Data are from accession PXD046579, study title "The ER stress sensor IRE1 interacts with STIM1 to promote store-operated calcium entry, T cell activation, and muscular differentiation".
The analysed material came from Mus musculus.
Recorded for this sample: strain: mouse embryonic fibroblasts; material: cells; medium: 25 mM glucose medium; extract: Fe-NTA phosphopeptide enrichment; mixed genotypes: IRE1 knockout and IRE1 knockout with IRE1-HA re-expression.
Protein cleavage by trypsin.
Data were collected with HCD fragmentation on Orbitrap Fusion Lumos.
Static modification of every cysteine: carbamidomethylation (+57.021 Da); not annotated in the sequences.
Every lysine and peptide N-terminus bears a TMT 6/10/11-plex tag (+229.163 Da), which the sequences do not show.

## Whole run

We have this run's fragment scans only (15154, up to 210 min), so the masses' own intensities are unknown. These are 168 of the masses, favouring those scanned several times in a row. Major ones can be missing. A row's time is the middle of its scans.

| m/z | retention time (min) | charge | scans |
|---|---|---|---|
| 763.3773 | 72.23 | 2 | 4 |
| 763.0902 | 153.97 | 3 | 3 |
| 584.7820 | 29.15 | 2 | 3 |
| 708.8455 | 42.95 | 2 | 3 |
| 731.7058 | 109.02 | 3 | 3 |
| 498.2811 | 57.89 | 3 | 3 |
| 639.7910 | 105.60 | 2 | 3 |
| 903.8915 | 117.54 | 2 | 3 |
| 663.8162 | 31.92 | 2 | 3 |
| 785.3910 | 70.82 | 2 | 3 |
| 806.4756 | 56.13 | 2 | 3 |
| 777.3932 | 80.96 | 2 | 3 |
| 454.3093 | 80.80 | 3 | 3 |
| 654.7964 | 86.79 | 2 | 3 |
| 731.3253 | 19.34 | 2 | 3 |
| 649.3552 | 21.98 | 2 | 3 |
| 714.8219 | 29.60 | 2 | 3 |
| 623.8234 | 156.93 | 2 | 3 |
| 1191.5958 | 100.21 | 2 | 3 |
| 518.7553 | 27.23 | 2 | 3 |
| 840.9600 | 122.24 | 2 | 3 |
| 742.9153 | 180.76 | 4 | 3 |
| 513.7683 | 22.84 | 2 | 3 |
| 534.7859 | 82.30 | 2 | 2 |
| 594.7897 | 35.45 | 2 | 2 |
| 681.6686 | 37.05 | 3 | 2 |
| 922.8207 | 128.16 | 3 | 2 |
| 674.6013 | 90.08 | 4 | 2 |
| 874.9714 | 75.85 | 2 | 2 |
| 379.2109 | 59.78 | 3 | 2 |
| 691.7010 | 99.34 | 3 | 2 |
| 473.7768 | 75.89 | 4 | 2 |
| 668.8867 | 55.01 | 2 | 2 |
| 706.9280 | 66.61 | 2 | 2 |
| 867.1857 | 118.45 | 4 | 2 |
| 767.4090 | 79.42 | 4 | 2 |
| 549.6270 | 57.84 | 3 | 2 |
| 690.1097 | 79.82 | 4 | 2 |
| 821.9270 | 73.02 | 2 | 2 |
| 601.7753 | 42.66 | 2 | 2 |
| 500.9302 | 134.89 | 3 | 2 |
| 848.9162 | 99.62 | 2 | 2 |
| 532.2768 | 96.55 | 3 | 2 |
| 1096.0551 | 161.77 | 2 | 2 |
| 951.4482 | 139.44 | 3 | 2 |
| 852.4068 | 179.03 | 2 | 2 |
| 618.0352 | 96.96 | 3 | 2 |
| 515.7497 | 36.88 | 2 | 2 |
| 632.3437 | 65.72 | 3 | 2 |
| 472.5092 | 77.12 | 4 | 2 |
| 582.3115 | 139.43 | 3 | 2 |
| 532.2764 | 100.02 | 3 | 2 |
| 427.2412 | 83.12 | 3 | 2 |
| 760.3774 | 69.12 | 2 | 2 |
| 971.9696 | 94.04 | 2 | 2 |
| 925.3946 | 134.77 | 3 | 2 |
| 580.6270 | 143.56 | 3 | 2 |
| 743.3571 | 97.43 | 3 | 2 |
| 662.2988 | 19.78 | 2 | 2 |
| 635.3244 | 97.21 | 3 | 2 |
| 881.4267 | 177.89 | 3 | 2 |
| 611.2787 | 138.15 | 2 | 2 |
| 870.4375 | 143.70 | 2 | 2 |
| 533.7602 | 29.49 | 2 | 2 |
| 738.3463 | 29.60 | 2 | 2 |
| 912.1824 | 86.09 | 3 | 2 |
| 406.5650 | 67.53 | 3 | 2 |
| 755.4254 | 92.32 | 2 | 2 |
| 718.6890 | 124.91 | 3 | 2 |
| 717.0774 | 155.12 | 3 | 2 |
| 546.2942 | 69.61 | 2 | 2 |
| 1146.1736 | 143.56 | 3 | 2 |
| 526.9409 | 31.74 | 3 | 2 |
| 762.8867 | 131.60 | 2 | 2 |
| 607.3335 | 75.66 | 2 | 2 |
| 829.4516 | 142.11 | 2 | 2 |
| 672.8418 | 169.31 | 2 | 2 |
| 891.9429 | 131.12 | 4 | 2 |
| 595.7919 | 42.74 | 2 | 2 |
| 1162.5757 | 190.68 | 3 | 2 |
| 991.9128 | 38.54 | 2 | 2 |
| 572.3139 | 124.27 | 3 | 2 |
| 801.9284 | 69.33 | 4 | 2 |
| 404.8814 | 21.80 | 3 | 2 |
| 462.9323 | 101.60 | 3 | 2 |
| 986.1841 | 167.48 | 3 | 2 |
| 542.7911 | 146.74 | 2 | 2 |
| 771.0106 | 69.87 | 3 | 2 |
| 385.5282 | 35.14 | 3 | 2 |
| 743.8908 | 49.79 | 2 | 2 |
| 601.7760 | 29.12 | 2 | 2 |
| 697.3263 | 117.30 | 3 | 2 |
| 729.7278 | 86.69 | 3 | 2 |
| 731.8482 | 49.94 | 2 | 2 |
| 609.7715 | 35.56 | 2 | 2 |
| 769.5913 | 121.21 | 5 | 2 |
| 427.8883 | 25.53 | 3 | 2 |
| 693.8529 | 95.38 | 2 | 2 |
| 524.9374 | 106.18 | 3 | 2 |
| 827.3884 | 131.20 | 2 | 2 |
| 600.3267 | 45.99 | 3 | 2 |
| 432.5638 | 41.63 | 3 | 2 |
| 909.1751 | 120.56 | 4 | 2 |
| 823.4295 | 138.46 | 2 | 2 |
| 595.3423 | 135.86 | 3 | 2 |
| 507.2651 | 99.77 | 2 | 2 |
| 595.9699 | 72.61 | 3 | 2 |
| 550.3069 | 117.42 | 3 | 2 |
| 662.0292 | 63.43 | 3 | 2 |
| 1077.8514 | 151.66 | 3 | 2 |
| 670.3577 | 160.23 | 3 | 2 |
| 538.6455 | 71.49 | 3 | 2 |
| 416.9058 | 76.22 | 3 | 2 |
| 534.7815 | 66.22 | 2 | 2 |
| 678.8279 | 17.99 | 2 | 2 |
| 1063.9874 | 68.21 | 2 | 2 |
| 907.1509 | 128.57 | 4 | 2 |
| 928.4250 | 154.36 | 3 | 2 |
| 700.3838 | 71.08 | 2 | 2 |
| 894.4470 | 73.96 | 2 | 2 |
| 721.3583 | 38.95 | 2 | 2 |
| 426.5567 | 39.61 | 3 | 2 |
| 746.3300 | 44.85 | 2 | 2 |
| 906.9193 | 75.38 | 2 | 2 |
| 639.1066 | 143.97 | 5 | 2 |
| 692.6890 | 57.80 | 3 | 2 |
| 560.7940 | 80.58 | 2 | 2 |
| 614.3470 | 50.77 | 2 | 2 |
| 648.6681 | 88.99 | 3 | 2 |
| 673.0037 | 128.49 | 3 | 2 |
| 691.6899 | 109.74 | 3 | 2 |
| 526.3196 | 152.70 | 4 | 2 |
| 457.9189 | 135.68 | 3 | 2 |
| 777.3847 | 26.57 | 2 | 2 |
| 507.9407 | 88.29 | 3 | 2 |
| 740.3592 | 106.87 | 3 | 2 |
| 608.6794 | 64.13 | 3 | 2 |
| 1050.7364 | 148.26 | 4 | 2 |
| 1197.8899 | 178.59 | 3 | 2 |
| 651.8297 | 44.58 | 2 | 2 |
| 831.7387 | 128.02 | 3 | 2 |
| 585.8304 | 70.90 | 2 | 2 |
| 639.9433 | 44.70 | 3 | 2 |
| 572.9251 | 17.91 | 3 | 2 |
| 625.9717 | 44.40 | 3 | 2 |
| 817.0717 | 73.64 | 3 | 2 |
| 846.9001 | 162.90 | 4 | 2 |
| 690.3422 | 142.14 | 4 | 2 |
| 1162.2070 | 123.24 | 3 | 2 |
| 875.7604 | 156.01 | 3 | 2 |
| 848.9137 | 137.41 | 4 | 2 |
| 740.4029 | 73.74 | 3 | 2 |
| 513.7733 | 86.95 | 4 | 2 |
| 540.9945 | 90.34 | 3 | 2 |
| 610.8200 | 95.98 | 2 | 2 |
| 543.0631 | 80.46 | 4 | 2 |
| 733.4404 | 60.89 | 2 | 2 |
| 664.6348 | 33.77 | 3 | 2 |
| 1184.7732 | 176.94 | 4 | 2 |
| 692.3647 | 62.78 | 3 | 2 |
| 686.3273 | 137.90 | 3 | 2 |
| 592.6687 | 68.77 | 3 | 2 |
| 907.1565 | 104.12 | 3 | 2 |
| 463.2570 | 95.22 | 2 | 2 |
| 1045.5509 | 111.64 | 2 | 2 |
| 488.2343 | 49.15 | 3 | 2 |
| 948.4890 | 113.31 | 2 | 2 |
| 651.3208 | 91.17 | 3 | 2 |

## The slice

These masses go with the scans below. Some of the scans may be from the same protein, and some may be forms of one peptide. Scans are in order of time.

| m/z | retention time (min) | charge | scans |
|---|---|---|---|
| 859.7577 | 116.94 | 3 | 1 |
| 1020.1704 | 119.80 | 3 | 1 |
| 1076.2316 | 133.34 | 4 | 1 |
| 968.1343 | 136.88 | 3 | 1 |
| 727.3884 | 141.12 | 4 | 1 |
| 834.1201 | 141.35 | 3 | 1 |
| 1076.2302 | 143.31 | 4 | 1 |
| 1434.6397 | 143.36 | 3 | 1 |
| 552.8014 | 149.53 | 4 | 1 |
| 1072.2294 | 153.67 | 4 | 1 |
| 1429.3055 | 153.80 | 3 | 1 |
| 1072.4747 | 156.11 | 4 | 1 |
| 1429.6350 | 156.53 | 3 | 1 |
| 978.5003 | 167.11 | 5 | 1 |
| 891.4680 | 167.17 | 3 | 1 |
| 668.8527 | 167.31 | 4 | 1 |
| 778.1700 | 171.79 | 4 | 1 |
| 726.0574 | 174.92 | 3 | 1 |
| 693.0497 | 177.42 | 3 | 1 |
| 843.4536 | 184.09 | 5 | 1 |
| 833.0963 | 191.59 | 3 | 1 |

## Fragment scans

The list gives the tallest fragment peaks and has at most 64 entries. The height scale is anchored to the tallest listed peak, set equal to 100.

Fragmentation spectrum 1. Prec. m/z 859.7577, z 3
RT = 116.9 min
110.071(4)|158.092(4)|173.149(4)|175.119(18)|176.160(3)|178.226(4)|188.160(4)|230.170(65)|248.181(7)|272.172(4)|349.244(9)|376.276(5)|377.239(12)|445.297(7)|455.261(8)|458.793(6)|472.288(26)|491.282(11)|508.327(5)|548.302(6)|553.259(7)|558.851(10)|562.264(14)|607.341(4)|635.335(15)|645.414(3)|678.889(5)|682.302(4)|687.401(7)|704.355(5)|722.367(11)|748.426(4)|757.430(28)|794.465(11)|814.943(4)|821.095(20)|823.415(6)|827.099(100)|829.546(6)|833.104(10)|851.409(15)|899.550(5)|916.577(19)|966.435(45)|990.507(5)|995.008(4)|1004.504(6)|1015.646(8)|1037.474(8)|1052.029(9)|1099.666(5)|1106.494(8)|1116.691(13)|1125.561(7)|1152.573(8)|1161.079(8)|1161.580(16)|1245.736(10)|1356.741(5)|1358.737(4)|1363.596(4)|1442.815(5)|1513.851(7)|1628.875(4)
Proposed sequence: FNGSSEDAS[Phospho]QETVSKPSLR
Confidence in the match: very strong
Peaks accounted for:
158.092,y1-NH3+
175.119,y1+
230.170,whole tag
349.244,a1+
377.239,b1+
445.297,internal-SK
455.261,y4-NH3+
458.793,y6++
472.288,y4+
491.282,b2+
508.327,y7++
548.302,b3+
558.851,y8++
607.341,a4+
635.335,b4+
645.414,internal-TVSK
678.889,y10-NH3++
687.401,y10++
704.355,b5-H2O+
722.367,b5+
757.430,y12-H3PO4++
814.943,y13-H3PO4++
823.415,a6+
827.099,precursor-H3PO4+++
829.546,y5+
851.409,b6+
899.550,y6-NH3+
916.577,y6+
966.435,b7+
995.008,y17-H3PO4++
1004.504,b15-H3PO4++
1015.646,y7+
1037.474,b8+
1052.029,y18-H3PO4++
1099.666,y8-NH3+
1106.494,b9-H3PO4+
1116.691,y8+
1245.736,y9+
1363.596,b11-H3PO4+
1442.815,y11-H3PO4+
1513.851,y12-H3PO4+
1628.875,y13-H3PO4+

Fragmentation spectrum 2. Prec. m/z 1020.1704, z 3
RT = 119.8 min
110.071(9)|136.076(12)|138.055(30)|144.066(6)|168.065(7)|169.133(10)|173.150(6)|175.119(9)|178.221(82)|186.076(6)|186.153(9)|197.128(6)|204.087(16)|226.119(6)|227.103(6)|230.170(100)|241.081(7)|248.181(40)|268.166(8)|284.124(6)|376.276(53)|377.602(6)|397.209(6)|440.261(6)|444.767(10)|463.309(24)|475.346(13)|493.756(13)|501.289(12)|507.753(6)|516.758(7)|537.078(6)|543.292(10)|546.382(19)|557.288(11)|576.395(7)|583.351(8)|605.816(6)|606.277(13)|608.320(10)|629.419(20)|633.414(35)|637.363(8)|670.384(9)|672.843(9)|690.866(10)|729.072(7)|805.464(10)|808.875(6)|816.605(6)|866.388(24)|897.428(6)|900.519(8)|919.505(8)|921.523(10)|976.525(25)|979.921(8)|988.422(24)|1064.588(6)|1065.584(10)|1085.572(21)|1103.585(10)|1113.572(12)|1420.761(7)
Proposed sequence: RQSS[Phospho]PSCVPVAETSSSIGNGDGISK
Confidence in the match: weak
Lower-ranked matches: RQS[Phospho]SPSCVPVAETSSSIGNGDGISK [very weak]; RQSSPS[Phospho]CVPVAETSSSIGNGDGISK [very weak]
Peaks accounted for (best match):
230.170,whole tag
268.166,internal-PVA
376.276,y1+
397.209,internal-PVAE
463.309,y2+
507.753,b7-H3PO4++
557.288,b8-H3PO4++
576.395,y3+
583.351,b3-H2O+
605.816,b9-H3PO4++
606.277,b8++
633.414,y4+
670.384,b4-H3PO4+
690.866,b11-H3PO4++
805.464,y6+
919.505,y7+
976.525,y8+
1113.572,b8-H3PO4+

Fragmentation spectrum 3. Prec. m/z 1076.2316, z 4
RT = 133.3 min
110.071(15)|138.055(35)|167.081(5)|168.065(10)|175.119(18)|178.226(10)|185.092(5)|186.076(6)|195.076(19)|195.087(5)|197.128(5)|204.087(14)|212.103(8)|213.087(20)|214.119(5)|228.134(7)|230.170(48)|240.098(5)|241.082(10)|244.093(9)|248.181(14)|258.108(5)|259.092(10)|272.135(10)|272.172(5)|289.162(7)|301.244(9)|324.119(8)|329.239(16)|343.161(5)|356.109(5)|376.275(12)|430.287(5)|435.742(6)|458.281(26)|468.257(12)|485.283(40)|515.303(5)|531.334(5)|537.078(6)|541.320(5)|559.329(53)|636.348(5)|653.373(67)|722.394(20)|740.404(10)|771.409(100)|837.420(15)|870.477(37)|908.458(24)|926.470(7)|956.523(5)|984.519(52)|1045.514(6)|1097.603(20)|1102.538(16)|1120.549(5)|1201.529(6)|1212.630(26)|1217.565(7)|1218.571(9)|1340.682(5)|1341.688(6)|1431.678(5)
Proposed sequence: VETPDVNLDQEEEIQM[Oxidation]ETDEGQGGVNGHADS[Phospho]PAPVNR
Confidence in the match: very strong
Peaks accounted for:
110.071,immonium H
175.119,y1+
185.092,internal-PD-CO
195.087,internal-GH
197.128,internal-PV
213.087,internal-PD
214.119,internal-VN
228.134,internal-NL
230.170,whole tag
240.098,internal-QE-H2O
241.082,internal-EE-H2O
244.093,internal-DQ
258.108,internal-QE
259.092,internal-EE
272.135,y2-NH3+
289.162,y2+
301.244,a1+
329.239,b1+
343.161,internal-NLD
430.287,a2+
458.281,b2+
468.257,y4-NH3+
485.283,y4+
531.334,a3+
541.320,b3-H2O+
559.329,b3+
636.348,y6-NH3+
653.373,y6+
722.394,y7-H3PO4+
771.409,b5+
837.420,y8-H3PO4+
870.477,b6+
908.458,y9-H3PO4+
956.523,a7+
984.519,b7+
1045.514,y10-H3PO4+
1097.603,b8+
1102.538,y11-H3PO4+
1212.630,b9+
1340.682,b10+
1341.688,b10+ M+1

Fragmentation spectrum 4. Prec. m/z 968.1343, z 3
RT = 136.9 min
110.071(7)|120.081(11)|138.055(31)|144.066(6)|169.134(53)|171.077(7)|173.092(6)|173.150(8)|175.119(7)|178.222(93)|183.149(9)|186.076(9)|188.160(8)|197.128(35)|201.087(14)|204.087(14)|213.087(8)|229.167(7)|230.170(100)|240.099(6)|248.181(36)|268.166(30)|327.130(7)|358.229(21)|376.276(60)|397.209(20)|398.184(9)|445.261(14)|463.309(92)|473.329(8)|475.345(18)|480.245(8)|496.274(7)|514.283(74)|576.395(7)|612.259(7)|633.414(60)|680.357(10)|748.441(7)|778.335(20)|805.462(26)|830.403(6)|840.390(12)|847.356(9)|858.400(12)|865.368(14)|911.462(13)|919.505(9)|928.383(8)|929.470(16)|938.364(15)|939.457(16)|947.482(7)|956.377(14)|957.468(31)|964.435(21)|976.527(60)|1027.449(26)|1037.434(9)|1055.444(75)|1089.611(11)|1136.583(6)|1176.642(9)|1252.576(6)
Proposed sequence: QSS[Phospho]PSCVPVAETSSSIGNGDGISK
Confidence in the match: very strong
Peaks accounted for:
169.134,internal-VP-CO
173.092,internal-AE-CO
197.128,internal-VP
201.087,internal-AE
230.170,whole tag
268.166,internal-PVA
358.229,b1+
376.276,y1+
397.209,internal-PVAE
445.261,b2+
463.309,y2+
514.283,b3-H3PO4+
576.395,y3+
612.259,b3+
633.414,y4+
748.441,y5+
778.335,b5-H2O+
805.462,y6+
858.400,b6-H3PO4+
919.505,y7+
928.383,a6+
938.364,b6-H2O+
956.377,b6+
957.468,b7-H3PO4+
976.527,y8+
1027.449,a7+
1037.434,b7-H2O+
1055.444,b7+
1089.611,y9+
1176.642,y10+

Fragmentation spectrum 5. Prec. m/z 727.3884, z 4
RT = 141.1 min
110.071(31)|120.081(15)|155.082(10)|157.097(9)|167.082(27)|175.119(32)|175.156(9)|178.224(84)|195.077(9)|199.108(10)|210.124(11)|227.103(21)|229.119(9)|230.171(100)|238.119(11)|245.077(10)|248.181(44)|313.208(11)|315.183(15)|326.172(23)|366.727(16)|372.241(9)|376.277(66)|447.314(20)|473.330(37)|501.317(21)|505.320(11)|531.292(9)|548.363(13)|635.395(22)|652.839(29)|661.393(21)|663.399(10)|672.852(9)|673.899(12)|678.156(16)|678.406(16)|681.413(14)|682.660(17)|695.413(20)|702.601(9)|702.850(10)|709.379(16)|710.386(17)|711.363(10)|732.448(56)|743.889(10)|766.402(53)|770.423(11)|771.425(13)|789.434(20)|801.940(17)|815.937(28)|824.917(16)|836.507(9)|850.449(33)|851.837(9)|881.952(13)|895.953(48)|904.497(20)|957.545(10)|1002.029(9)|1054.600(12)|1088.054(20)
Proposed sequence: TTGEGTSLRGDINVCIVGDPSTAK
Confidence in the match: strong
Peaks accounted for:
230.171,whole tag
366.727,y5++
376.277,y1+
447.314,y2+
548.363,y3+
635.395,y4+
652.839,b11++
709.379,b12++
732.448,y5+
766.402,b13++
801.940,y13++
815.937,b14++
850.449,y14-H2O++
895.953,b15++
904.497,y7+
1002.029,b17++
1088.054,b19++

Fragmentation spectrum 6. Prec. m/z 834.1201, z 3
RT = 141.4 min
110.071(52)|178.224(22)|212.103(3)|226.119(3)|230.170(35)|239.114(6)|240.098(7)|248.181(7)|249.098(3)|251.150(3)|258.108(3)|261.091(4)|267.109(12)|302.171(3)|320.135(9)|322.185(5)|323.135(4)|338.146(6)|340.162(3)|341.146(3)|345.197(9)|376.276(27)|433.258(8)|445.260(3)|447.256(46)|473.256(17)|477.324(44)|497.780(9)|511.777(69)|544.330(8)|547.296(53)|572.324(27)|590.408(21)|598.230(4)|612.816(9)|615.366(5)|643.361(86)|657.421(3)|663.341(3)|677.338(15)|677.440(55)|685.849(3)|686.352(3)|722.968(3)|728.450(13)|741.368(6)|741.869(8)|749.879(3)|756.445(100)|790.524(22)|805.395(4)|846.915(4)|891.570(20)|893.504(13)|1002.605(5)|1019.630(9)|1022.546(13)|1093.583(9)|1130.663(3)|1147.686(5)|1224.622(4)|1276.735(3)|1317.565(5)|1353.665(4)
Proposed sequence: DQVAIHEAMEQQTISITK
Confidence in the match: very strong
Peaks accounted for:
110.071,immonium H
230.170,whole tag
239.114,internal-HE-CO
240.098,internal-EQ-H2O
249.098,internal-HE-H2O
251.150,internal-IH
258.108,internal-EQ
261.091,internal-ME
267.109,internal-HE
302.171,internal-TIS
320.135,internal-HEA-H2O
322.185,internal-AIH
338.146,internal-HEA
345.197,b1+
376.276,y1+
445.260,a2+
447.256,b6++
473.256,b2+
477.324,y2+
511.777,b7++
544.330,a3+
547.296,b8++
572.324,b3+
590.408,y3+
612.816,b9++
615.366,a4+
643.361,b4+
677.338,b10++
677.440,y4+
728.450,a5+
741.368,b11++
741.869,b11++ M+1
756.445,b5+
790.524,y5+
805.395,b12++
846.915,b13-H2O++
891.570,y6+
893.504,b6+
1002.605,y7-NH3+
1019.630,y7+
1022.546,b7+
1093.583,b8+
1130.663,y8-NH3+
1147.686,y8+
1224.622,b9+
1276.735,y9+
1353.665,b10+

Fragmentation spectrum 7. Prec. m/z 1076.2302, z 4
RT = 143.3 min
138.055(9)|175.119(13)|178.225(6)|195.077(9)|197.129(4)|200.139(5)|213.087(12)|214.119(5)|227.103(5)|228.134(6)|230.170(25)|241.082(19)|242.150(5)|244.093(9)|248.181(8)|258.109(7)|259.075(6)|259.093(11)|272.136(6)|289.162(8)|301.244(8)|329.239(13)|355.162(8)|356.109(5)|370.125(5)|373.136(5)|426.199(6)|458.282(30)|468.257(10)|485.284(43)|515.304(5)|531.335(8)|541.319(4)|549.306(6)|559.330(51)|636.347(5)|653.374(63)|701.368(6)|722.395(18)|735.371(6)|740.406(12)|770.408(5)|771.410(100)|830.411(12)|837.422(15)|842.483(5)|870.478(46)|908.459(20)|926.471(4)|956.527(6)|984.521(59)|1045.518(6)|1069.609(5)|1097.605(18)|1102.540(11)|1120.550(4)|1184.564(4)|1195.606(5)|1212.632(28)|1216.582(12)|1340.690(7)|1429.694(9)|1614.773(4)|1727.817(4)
Same precursor as scan 3, but 10 min later. Recurring here: that scan's b7+, b8+, b9+, b10+, y1+, y2+, y4+ and y6+.
Proposed sequence: VETPDVNLDQEEEIQM[Oxidation]ETDEGQGGVNGHADS[Phospho]PAPVNR
Confidence in the match: very strong
Peaks accounted for:
175.119,y1+
197.129,internal-PV
200.139,internal-NL-CO
213.087,internal-PD
214.119,internal-VN
228.134,internal-NL
230.170,whole tag
241.082,internal-EE-H2O
242.150,internal-IQ
244.093,internal-DQ
258.109,internal-QE
259.093,internal-EE
272.136,y2-NH3+
289.162,y2+
301.244,a1+
329.239,b1+
373.136,internal-DQE
426.199,internal-PDVN
458.282,b2+
468.257,y4-NH3+
485.284,y4+
531.335,a3+
541.319,b3-H2O+
559.330,b3+
636.347,y6-NH3+
653.374,y6+
722.395,y7-H3PO4+
771.410,b5+
837.422,y8-H3PO4+
842.483,a6+
870.478,b6+
908.459,y9-H3PO4+
956.527,a7+
984.521,b7+
1045.518,y10-H3PO4+
1069.609,a8+
1097.605,b8+
1102.540,y11-H3PO4+
1195.606,b9-NH3+
1212.632,b9+
1216.582,y12-H3PO4+
1340.690,b10+
1429.694,y15-H3PO4+
1614.773,y17-H3PO4+
1727.817,b13+

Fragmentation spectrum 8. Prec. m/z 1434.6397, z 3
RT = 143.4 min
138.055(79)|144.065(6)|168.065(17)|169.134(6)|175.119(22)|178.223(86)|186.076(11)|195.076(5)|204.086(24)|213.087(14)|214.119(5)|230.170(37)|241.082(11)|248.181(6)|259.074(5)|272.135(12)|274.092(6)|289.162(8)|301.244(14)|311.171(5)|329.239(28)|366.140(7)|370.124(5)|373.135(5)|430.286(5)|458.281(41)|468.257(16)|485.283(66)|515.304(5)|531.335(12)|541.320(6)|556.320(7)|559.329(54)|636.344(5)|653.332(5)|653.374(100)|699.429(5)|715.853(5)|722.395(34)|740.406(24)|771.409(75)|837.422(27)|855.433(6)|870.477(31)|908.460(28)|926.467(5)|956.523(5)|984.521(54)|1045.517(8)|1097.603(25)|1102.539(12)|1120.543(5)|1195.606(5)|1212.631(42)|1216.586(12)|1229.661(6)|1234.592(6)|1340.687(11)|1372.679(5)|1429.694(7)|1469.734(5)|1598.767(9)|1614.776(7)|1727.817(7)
Same neutral mass as scan 3, at another charge, but 10 min later. Shared peaks include scan 3's b7+, b8+, b9+, b10+, y1+, y2+, y4+ and y6+.
Proposed sequence: VETPDVNLDQEEEIQM[Oxidation]ETDEGQGGVNGHADS[Phospho]PAPVNR
Confidence in the match: very strong
Peaks accounted for:
175.119,y1+
213.087,internal-PD
214.119,internal-VN
230.170,whole tag
272.135,y2-NH3+
289.162,y2+
301.244,a1+
311.171,internal-PVN
329.239,b1+
373.135,internal-DQE
430.286,a2+
458.281,b2+
468.257,y4-NH3+
485.283,y4+
531.335,a3+
541.320,b3-H2O+
556.320,y5+
559.329,b3+
636.344,y6-NH3+
653.374,y6+
722.395,y7-H3PO4+
771.409,b5+
837.422,y8-H3PO4+
870.477,b6+
908.460,y9-H3PO4+
956.523,a7+
984.521,b7+
1045.517,y10-H3PO4+
1097.603,b8+
1102.539,y11-H3PO4+
1195.606,b9-NH3+
1212.631,b9+
1216.586,y12-H3PO4+
1340.687,b10+
1372.679,y14-H3PO4+
1429.694,y15-H3PO4+
1469.734,b11+
1598.767,b12+
1614.776,y17-H3PO4+
1727.817,b13+

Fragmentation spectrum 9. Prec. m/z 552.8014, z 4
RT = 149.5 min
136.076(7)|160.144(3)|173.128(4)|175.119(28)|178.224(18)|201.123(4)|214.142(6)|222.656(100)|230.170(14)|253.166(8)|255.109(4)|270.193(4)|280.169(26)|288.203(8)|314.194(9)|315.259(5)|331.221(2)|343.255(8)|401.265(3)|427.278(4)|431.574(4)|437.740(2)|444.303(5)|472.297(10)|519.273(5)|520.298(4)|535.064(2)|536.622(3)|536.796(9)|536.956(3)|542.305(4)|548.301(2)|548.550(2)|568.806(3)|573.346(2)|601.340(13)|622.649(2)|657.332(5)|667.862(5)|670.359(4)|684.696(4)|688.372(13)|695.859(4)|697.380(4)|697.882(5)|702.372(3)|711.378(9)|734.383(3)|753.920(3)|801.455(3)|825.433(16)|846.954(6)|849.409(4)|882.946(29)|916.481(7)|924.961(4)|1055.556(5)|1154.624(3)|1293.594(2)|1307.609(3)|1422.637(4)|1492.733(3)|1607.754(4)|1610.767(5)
Proposed sequence: IEESIDRVYSLDDIRR
Confidence in the match: very strong
Peaks accounted for:
136.076,immonium Y
173.128,internal-SI-CO
175.119,y1+
201.123,internal-SI
214.142,y3-NH3++
222.656,y3++
230.170,whole tag
270.193,internal-IR
280.169,y4++
314.194,y2-NH3+
315.259,a1+
331.221,y2+
343.255,b1+
427.278,y3-NH3+
431.574,y10+++
437.740,y7++
444.303,y3+
472.297,b2+
519.273,y8++
536.622,y13+++
536.796,b7++
536.956,y13+++ M+1
542.305,y4-NH3+
548.301,precursor-H2O++++
548.550,precursor-NH3++++
568.806,y9++
573.346,a3+
601.340,b3+
622.649,y15+++
657.332,y5-NH3+
667.862,b9++
670.359,b4-H2O+
688.372,b4+
695.859,y11-NH3++
702.372,b10-H2O++
711.378,b10++
801.455,b5+
825.433,b12++
882.946,b13++
916.481,b6+
924.961,y15-NH3++
1055.556,b7-NH3+
1154.624,b8-NH3+

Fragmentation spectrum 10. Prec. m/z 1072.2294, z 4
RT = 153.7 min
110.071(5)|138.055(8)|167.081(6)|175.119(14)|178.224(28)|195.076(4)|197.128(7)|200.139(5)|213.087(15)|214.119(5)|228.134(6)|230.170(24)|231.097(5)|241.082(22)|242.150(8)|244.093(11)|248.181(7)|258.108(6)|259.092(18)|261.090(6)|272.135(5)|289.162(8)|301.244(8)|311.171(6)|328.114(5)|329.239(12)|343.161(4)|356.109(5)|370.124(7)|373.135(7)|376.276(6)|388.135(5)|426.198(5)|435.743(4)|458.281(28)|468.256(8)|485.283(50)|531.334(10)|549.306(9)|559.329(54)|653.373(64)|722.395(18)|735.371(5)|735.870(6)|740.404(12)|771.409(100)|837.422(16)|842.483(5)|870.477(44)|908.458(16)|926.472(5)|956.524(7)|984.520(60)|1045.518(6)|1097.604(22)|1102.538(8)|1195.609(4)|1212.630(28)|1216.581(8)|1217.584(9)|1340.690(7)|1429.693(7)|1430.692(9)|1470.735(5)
Against scan 7, this peptide measures about 16.00 Da lighter. The peaks in common include scan 7's b7+, b8+, b9+, b10+, y1+, y2+, y4+ and y6+.
Proposed sequence: VETPDVNLDQEEEIQMETDEGQGGVNGHADS[Phospho]PAPVNR
Confidence in the match: very strong
Peaks accounted for:
110.071,immonium H
175.119,y1+
197.128,internal-PV
200.139,internal-NL-CO
213.087,internal-PD
214.119,internal-VN
228.134,internal-NL
230.170,whole tag
231.097,internal-ET
241.082,internal-EE-H2O
242.150,internal-IQ
244.093,internal-DQ
258.108,internal-QE
259.092,internal-EE
261.090,internal-ME
272.135,y2-NH3+
289.162,y2+
301.244,a1+
311.171,internal-PVN
329.239,b1+
343.161,internal-NLD
370.124,internal-EEE-H2O
373.135,internal-DQE
388.135,internal-EEE
426.198,internal-PDVN
458.281,b2+
468.256,y4-NH3+
485.283,y4+
531.334,a3+
559.329,b3+
653.373,y6+
722.395,y7-H3PO4+
771.409,b5+
837.422,y8-H3PO4+
842.483,a6+
870.477,b6+
908.458,y9-H3PO4+
956.524,a7+
984.520,b7+
1045.518,y10-H3PO4+
1097.604,b8+
1102.538,y11-H3PO4+
1195.609,b9-NH3+
1212.630,b9+
1216.581,y12-H3PO4+
1217.584,y12-H3PO4+ M+1
1340.690,b10+
1429.693,y15-H3PO4+
1430.692,y15-H3PO4+ M+1

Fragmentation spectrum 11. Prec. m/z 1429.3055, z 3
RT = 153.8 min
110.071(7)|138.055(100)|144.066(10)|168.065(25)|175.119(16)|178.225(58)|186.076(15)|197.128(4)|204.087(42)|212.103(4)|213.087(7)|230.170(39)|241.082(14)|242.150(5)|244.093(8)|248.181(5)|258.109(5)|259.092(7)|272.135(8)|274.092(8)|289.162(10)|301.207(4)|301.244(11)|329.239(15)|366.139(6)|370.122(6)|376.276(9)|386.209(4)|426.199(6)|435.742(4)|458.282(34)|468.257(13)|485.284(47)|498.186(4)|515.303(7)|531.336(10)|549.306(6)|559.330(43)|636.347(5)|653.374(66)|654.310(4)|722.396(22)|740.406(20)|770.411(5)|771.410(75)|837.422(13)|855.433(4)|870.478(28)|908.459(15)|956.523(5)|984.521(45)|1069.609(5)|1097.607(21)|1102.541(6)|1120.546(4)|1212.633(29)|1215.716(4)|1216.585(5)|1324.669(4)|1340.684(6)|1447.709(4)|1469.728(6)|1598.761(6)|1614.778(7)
The same neutral mass as scan 10, in a different charge state and at about the same time. Recurring here: that scan's b7+, b8+, b9+, b10+, y1+, y2+, y4+ and y6+.
Proposed sequence: VETPDVNLDQEEEIQMETDEGQGGVNGHADS[Phospho]PAPVNR
Confidence in the match: very strong
Peaks accounted for:
110.071,immonium H
175.119,y1+
197.128,internal-PV
213.087,internal-PD
230.170,whole tag
241.082,internal-EE-H2O
242.150,internal-IQ
244.093,internal-DQ
258.109,internal-QE
259.092,internal-EE
272.135,y2-NH3+
289.162,y2+
301.244,a1+
329.239,b1+
426.199,internal-PDVN
458.282,b2+
468.257,y4-NH3+
485.284,y4+
531.336,a3+
559.330,b3+
636.347,y6-NH3+
653.374,y6+
654.310,internal-PDVNLD
722.396,y7-H3PO4+
771.410,b5+
837.422,y8-H3PO4+
870.478,b6+
908.459,y9-H3PO4+
956.523,a7+
984.521,b7+
1069.609,a8+
1097.607,b8+
1102.541,y11-H3PO4+
1212.633,b9+
1216.585,y12-H3PO4+
1340.684,b10+
1469.728,b11+
1614.778,y17-H3PO4+

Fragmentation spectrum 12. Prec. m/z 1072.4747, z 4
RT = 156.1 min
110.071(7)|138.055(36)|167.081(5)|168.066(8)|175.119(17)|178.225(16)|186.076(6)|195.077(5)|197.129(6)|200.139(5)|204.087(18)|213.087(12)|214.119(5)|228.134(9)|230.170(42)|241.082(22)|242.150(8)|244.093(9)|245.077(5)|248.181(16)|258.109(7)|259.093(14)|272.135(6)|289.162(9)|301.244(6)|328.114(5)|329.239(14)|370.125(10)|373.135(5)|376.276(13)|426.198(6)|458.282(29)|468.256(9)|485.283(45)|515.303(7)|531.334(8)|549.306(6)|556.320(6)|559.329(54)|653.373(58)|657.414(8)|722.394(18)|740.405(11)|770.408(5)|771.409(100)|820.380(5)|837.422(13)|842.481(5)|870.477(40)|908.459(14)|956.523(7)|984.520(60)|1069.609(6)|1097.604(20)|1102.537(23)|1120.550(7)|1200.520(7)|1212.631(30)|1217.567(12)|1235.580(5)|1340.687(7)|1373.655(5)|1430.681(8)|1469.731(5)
Proposed sequence: VETPDVNLDQEEEIQMETDEGQGGVNGHADS[Phospho]PAPVNR isolated at M+1
Confidence in the match: moderate
Lower-ranked matches: VETPDVNLDQEEEIQMET[Phospho]DEGQGGVN[Deamidated]GHADSPAPVNR [very weak]
Peaks accounted for (best match):
110.071,immonium H
175.119,y1+
197.129,internal-PV
200.139,internal-NL-CO
213.087,internal-PD
214.119,internal-VN
228.134,internal-NL
230.170,whole tag
241.082,internal-EE-H2O
242.150,internal-IQ
244.093,internal-DQ
245.077,internal-DE
258.109,internal-QE
259.093,internal-EE
272.135,y2-NH3+
289.162,y2+
301.244,a1+
329.239,b1+
373.135,internal-DQE
426.198,internal-PDVN
458.282,b2+
468.256,y4-NH3+
485.283,y4+
531.334,a3+
556.320,y5+
559.329,b3+
653.373,y6+
722.394,y7-H3PO4+
771.409,b5+
837.422,y8-H3PO4+
842.481,a6+
870.477,b6+
908.459,y9-H3PO4+
956.523,a7+
984.520,b7+
1069.609,a8+
1097.604,b8+
1102.537,y11-H3PO4+
1200.520,y11+
1212.631,b9+
1340.687,b10+
1469.731,b11+

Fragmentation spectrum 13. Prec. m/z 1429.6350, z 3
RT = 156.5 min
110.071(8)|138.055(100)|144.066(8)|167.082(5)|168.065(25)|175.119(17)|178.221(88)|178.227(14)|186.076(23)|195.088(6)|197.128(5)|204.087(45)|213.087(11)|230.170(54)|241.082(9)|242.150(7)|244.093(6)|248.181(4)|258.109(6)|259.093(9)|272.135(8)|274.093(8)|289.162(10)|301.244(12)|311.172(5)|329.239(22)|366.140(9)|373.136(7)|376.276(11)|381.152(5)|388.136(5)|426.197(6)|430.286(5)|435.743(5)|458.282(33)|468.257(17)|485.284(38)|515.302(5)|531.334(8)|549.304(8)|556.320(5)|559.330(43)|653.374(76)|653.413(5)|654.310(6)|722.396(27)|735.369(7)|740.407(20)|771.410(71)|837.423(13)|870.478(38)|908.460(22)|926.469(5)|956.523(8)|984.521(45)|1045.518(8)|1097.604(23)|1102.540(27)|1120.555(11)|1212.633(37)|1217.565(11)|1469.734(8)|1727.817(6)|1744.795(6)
Proposed sequence: VETPDVNLDQEEEIQMETDEGQGGVNGHADS[Phospho]PAPVNR isolated at M+1
Confidence in the match: strong
Lower-ranked matches: VETPDVNLDQEEEIQMET[Phospho]DEGQGGVN[Deamidated]GHADSPAPVNR [very weak]
Peaks accounted for (best match):
110.071,immonium H
175.119,y1+
195.088,internal-GH
197.128,internal-PV
213.087,internal-PD
230.170,whole tag
241.082,internal-EE-H2O
242.150,internal-IQ
244.093,internal-DQ
258.109,internal-QE
259.093,internal-EE
272.135,y2-NH3+
289.162,y2+
301.244,a1+
311.172,internal-PVN
329.239,b1+
373.136,internal-DQE
381.152,internal-GHAD
388.136,internal-EEE
426.197,internal-PDVN
430.286,a2+
458.282,b2+
468.257,y4-NH3+
485.284,y4+
531.334,a3+
556.320,y5+
559.330,b3+
653.374,y6+
654.310,internal-PDVNLD
722.396,y7-H3PO4+
771.410,b5+
837.423,y8-H3PO4+
870.478,b6+
908.460,y9-H3PO4+
956.523,a7+
984.521,b7+
1045.518,y10-H3PO4+
1097.604,b8+
1102.540,y11-H3PO4+
1212.633,b9+
1469.734,b11+
1727.817,b13+

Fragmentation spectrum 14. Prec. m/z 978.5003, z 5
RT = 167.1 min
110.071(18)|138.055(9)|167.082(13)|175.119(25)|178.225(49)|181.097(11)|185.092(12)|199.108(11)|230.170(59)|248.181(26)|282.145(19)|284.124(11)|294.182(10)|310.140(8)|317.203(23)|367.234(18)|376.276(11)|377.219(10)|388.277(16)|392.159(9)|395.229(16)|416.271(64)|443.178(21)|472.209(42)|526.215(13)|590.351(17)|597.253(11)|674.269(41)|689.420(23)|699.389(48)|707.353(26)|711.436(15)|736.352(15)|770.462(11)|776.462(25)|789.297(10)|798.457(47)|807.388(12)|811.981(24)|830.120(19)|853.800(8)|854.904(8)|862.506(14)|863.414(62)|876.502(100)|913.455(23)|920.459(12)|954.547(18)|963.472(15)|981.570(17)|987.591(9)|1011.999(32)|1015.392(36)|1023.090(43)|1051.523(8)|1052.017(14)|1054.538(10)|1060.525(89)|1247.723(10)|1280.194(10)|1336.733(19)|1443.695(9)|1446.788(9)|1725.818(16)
Proposed sequence: SVPGEVPEGIKAEPLT[Phospho]PTEDALPPSLPGQAKPEDSDCHR
Confidence in the match: strong
Lower-ranked matches: SVPGEVPEGIKAEPLTPT[Phospho]EDALPPSLPGQAKPEDSDCHR [very weak]
Peaks accounted for (best match):
110.071,immonium H
167.082,internal-PS-H2O
175.119,y1+
181.097,internal-PT-H2O
185.092,internal-PS
199.108,internal-PT
230.170,whole tag
282.145,internal-PPS
284.124,internal-PGE
317.203,b1+
388.277,a2+
392.159,internal-PLT[Phospho]
395.229,internal-LPPS
416.271,b2+
443.178,internal-PTED
472.209,y3+
674.269,y5+
699.389,b5+
707.353,y17+++
711.436,internal-PGQAK
770.462,a6+
776.462,b11++
789.297,y6+
798.457,b6+
811.981,b12++
854.904,y13-NH3++
863.414,y13++
876.502,b13++
963.472,y15++
981.570,b15++
1011.999,y16++
1015.392,y8+
1023.090,b16-H3PO4++
1051.523,y17-H2O++
1052.017,y17-NH3++
1060.525,y17++
1443.695,y10+
1725.818,y13+

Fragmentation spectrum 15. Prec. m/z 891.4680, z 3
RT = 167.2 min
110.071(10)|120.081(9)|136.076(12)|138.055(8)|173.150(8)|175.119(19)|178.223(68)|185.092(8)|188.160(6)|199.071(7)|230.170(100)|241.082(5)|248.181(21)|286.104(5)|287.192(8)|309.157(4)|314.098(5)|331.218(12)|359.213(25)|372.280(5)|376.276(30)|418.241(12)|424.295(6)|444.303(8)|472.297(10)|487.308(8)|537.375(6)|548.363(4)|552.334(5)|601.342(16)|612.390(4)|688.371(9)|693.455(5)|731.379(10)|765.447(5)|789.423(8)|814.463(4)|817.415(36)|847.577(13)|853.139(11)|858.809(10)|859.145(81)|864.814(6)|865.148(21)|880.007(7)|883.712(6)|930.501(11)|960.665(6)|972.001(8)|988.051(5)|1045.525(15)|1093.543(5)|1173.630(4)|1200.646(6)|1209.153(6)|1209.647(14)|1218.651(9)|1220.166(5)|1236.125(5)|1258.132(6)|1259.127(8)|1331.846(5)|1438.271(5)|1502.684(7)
Proposed sequence: EIESEIDS[Phospho]EEELINKK
Confidence in the match: very strong
Peaks accounted for:
230.170,whole tag
331.218,a1+
359.213,b1+
376.276,y1+
424.295,y3++
444.303,a2+
472.297,b2+
537.375,y5++
601.342,b3+
688.371,b4+
765.447,y9-H3PO4++
789.423,a5+
817.415,b5+
847.577,y3+
858.809,precursor-H3PO4+++
930.501,b6+
960.665,y4+
1045.525,b7+
1331.846,y7+

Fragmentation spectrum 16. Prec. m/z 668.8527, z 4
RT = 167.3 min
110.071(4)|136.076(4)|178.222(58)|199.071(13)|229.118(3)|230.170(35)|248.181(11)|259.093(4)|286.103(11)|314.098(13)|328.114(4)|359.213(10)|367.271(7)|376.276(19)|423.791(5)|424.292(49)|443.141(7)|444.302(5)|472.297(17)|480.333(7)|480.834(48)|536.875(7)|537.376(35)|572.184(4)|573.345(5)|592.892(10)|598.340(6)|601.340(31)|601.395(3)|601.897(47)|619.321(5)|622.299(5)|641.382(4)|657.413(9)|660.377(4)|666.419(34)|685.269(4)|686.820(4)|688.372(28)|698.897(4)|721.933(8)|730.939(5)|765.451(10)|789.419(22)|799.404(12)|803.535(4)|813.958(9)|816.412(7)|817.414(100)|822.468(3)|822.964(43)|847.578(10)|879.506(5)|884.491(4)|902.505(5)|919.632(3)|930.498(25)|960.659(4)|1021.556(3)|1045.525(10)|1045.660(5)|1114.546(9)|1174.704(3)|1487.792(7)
Same neutral mass as scan 15, at another charge and at about the same time. Shared peaks include scan 15's b5+, b6+, b7+, y1+, y3+, y3++, y4+ and y5++.
Proposed sequence: EIESEIDS[Phospho]EEELINKK
Confidence in the match: very strong
Peaks accounted for:
229.118,internal-ID
230.170,whole tag
259.093,internal-EE
359.213,b1+
367.271,y2++
376.276,y1+
424.292,y3++
444.302,a2+
472.297,b2+
480.834,y4++
537.376,y5++
573.345,a3+
592.892,y6-H2O++
601.340,b3+
601.897,y6++
657.413,y7-H2O++
660.377,a4+
666.419,y7++
688.372,b4+
721.933,y8-H2O++
730.939,y8++
765.451,y9-H3PO4++
789.419,a5+
799.404,b5-H2O+
817.414,b5+
822.964,y10-H3PO4++
847.578,y3+
879.506,y11-H3PO4++
902.505,a6+
930.498,b6+
960.659,y4+
1045.525,b7+
1114.546,b8-H3PO4+

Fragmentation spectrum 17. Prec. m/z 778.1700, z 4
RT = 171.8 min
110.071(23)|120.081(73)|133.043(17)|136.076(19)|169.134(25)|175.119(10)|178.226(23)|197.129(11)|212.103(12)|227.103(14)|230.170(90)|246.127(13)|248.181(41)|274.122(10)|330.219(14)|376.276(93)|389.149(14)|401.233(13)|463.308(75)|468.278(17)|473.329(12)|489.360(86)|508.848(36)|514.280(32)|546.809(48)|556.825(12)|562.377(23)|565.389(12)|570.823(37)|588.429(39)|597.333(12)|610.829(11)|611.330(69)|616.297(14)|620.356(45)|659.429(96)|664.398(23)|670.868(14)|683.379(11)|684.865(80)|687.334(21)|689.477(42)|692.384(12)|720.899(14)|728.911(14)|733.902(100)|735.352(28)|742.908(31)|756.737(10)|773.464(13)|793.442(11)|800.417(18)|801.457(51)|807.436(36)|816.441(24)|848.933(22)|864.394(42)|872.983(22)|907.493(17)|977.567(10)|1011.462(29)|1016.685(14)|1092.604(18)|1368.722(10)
Proposed sequence: THPVHPELVSGTFLCLDCQTVIK
Confidence in the match: very strong
Peaks accounted for:
110.071,immonium H
120.081,immonium F
133.043,immonium C(cam)
169.134,internal-PV-CO
197.129,internal-PV
227.103,internal-PE
230.170,whole tag
246.127,internal-LC-CO
274.122,internal-LC
376.276,y1+
389.149,internal-CLD
401.233,b5++
468.278,b2+
489.360,y2+
514.280,b7++
570.823,b8++
588.429,y3+
620.356,b9++
664.398,b4+
683.379,b11-H2O++
689.477,y4+
692.384,b11++
733.902,b12-H2O++
742.908,b12++
773.464,a5+
801.457,b5+
807.436,b13-H2O++
816.441,b13++
872.983,b14++
977.567,y6+

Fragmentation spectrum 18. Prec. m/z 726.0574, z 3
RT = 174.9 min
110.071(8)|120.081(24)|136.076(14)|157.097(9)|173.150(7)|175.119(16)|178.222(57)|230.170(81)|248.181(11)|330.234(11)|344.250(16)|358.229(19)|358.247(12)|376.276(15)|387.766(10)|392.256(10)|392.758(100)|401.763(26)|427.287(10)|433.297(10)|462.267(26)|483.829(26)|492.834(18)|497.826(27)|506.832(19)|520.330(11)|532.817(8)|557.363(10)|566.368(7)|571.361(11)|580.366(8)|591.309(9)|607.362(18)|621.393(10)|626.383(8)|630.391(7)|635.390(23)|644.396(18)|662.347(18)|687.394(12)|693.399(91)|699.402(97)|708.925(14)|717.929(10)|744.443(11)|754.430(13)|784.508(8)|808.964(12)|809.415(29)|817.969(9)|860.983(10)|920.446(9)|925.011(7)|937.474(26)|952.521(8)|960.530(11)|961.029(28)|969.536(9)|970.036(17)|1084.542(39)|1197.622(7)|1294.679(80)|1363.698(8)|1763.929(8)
Proposed sequence: QKS[Phospho]PLFQFAEISSR
Confidence in the match: very strong
Peaks accounted for:
120.081,immonium F
175.119,y1+
230.170,whole tag
330.234,a1+
358.229,b1+
358.247,b2++
392.758,b3-H3PO4++
462.267,y4+
497.826,b5-H3PO4++
571.361,b6-H3PO4++
591.309,y5+
635.390,b7-H3PO4++
662.347,y6+
693.399,precursor-H3PO4+++
708.925,b8-H3PO4++
744.443,b9-H3PO4++
784.508,b3-H3PO4+
808.964,b10-H3PO4++
809.415,y7+
860.983,y13-H3PO4++
920.446,y8-NH3+
937.474,y8+
1084.542,y9+
1197.622,y10+
1294.679,y11+
1363.698,y12-H3PO4+

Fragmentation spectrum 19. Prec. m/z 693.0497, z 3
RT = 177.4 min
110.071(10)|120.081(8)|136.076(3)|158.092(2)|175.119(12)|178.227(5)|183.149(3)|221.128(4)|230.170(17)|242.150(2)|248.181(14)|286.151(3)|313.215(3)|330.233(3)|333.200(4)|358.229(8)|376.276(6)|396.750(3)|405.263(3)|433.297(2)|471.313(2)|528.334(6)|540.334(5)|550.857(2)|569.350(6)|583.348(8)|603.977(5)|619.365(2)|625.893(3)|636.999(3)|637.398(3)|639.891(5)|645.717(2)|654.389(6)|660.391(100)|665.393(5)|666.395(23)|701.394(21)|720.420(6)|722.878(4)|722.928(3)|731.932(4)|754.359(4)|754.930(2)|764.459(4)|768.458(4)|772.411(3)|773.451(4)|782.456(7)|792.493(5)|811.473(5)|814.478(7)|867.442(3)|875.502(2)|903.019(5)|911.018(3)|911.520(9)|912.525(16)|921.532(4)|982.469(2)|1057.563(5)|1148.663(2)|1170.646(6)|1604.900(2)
Proposed sequence: QLS[Phospho]LRLNELPSTLQR
Confidence in the match: very strong
Peaks accounted for:
158.092,y1-NH3+
175.119,y1+
230.170,whole tag
242.150,internal-LQ
286.151,y2-NH3+
330.233,a1+
358.229,b1+
405.263,b5-H3PO4++
471.313,b2+
540.334,b3-H3PO4+
583.348,b8-H3PO4++
639.891,b9-H3PO4++
660.391,precursor-H3PO4+++
701.394,y6+
720.420,y12++
731.932,b11-H3PO4++
754.930,y13-H3PO4++
772.411,b11-NH3++
782.456,b12-H3PO4++
811.473,y14-H3PO4++
814.478,y7+
903.019,b14-H3PO4++
1057.563,y9+
1170.646,y10+

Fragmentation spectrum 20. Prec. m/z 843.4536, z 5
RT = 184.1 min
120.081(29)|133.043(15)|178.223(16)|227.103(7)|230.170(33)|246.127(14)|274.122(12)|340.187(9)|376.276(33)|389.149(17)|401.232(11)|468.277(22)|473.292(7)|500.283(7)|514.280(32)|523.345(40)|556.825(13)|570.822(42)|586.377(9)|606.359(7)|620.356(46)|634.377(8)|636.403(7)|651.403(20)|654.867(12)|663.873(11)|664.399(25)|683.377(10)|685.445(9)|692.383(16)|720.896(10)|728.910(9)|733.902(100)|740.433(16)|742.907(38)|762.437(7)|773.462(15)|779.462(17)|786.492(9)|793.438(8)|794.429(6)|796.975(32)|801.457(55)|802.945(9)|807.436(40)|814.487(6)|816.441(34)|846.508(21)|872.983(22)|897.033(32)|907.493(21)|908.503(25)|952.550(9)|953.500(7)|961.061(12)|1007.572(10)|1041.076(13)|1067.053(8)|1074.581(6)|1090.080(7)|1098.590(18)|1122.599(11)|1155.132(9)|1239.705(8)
Relative to scan 17, this peptide measures about 1103.58 Da heavier. Shared peaks include scan 17's b7++, b8++, b9++, b11++, b12++, b13++, b14++ and y1+.
Proposed sequence: THPVHPELVSGTFLCLDCQTVIKDVEQQFK
Confidence in the match: very strong
Peaks accounted for:
120.081,immonium F
133.043,immonium C(cam)
227.103,internal-PE
230.170,whole tag
246.127,internal-LC-CO
274.122,internal-LC
340.187,internal-PEL
376.276,y1+
389.149,internal-CLD
401.232,b5++
468.277,b2+
473.292,internal-KD
514.280,b7++
523.345,y2+
570.822,b8++
586.377,internal-IKD
620.356,b9++
634.377,y3-NH3+
636.403,a4+
651.403,y3+
654.867,b10-H2O++
663.873,b10++
664.399,b4+
683.377,b11-H2O++
685.445,internal-VIKD
692.383,b11++
733.902,b12-H2O++
740.433,y8++
742.907,b12++
762.437,y4-NH3+
773.462,a5+
779.462,y4+
796.975,y9++
801.457,b5+
807.436,b13-H2O++
816.441,b13++
846.508,y10++
872.983,b14++
897.033,y11++
908.503,y5+
952.550,y12-NH3++
961.061,y12++
1007.572,y6+
1041.076,y13++
1067.053,b17++
1090.080,y14-NH3++
1098.590,y14++
1122.599,y7+
1155.132,y15++
1239.705,b9+

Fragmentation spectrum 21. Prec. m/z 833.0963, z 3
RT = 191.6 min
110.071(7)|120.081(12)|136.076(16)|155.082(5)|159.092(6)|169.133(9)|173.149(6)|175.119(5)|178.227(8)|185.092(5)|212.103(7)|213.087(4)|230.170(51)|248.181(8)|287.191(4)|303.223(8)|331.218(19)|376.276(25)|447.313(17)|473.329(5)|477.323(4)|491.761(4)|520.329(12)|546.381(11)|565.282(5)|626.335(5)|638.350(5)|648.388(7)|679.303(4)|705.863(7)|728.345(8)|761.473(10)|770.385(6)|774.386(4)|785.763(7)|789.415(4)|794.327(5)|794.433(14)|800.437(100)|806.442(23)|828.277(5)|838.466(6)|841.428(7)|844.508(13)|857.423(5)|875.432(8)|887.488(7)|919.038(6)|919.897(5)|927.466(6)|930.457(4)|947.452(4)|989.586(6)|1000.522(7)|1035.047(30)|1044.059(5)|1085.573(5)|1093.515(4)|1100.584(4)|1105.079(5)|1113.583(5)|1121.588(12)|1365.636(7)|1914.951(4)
Proposed sequence: TPS[Phospho]EAERWLEEVSQVAK
Confidence in the match: very strong
Peaks accounted for:
159.092,immonium W
230.170,whole tag
303.223,a1+
331.218,b1+
376.276,y1+
447.313,y2+
491.761,b7-H3PO4++
546.381,y3+
626.335,b4-H3PO4+
705.863,b10-H3PO4++
761.473,y5+
770.385,b11-H3PO4++
800.437,precursor-H3PO4+++
887.488,y13++
927.466,b14-H3PO4++
989.586,y7+
1035.047,y16-H3PO4++

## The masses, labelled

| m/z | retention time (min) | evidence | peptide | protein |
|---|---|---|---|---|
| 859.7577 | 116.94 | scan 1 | FNGSSEDAS[Phospho]QETVSKPSLR | Mcm6 |
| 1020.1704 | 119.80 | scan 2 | RQSS[Phospho]PSCVPVAETSSSIGNGDGISK (site uncertain) | Map4k5 |
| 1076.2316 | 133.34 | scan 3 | VETPDVNLDQEEEIQM[Oxidation]ETDEGQGGVNGHADS[Phospho]PAPVNR | Mcm6 |
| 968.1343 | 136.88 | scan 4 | QSS[Phospho]PSCVPVAETSSSIGNGDGISK | Map4k5 |
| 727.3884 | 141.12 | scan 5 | TTGEGTSLRGDINVCIVGDPSTAK | Mcm6 |
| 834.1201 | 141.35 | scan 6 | DQVAIHEAMEQQTISITK | Mcm6 |
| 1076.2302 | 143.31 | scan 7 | VETPDVNLDQEEEIQM[Oxidation]ETDEGQGGVNGHADS[Phospho]PAPVNR | Mcm6 |
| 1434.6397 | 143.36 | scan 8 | VETPDVNLDQEEEIQM[Oxidation]ETDEGQGGVNGHADS[Phospho]PAPVNR | Mcm6 |
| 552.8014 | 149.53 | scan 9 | IEESIDRVYSLDDIRR | Mcm6 |
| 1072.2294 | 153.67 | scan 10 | VETPDVNLDQEEEIQMETDEGQGGVNGHADS[Phospho]PAPVNR | Mcm6 |
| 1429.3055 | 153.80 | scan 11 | VETPDVNLDQEEEIQMETDEGQGGVNGHADS[Phospho]PAPVNR | Mcm6 |
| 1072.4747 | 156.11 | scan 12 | VETPDVNLDQEEEIQMETDEGQGGVNGHADS[Phospho]PAPVNR isolated at M+1 (modification uncertain) | Mcm6 |
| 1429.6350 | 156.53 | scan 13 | VETPDVNLDQEEEIQMETDEGQGGVNGHADS[Phospho]PAPVNR isolated at M+1 (modification uncertain) | Mcm6 |
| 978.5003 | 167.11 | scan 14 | SVPGEVPEGIKAEPLT[Phospho]PTEDALPPSLPGQAKPEDSDCHR (site uncertain) | Bbx |
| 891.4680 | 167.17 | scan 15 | EIESEIDS[Phospho]EEELINKK | Mcm6 |
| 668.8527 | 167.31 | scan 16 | EIESEIDS[Phospho]EEELINKK | Mcm6 |
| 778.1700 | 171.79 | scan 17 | THPVHPELVSGTFLCLDCQTVIK | Mcm6 |
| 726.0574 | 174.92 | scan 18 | QKS[Phospho]PLFQFAEISSR | Bbx |
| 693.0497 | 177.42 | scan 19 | QLS[Phospho]LRLNELPSTLQR | Numbl |
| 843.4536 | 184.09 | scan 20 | THPVHPELVSGTFLCLDCQTVIKDVEQQFK | Mcm6 |
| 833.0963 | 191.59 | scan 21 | TPS[Phospho]EAERWLEEVSQVAK | Numbl |

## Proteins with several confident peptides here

- Scans 1, 3, 5, 6, 7, 8, 9, 10, 11, 12, 13, 15, 16, 17 and 20: 8 peptides of DNA replication licensing factor MCM6 (Mcm6, P97311). These scans cover residues 144-173, 379-402, 469-486, 559-574, 659-714 and 755-770 of its 821 residues.
- Scans 2 and 4: 2 peptides of Mitogen-activated protein kinase kinase kinase kinase 5 (Map4k5, Q8BPM2). These scans cover residues 431-455 of its 847 residues.
- Scans 14 and 18: 2 peptides of HMG box transcription factor BBX (Bbx, Q8VBW5). These scans cover residues 240-253 and 561-599 of its 907 residues.
- Scans 19 and 21: 2 peptides of Numb-like protein (Numbl, O08919). These scans cover residues 322-336 and 409-425 of its 604 residues.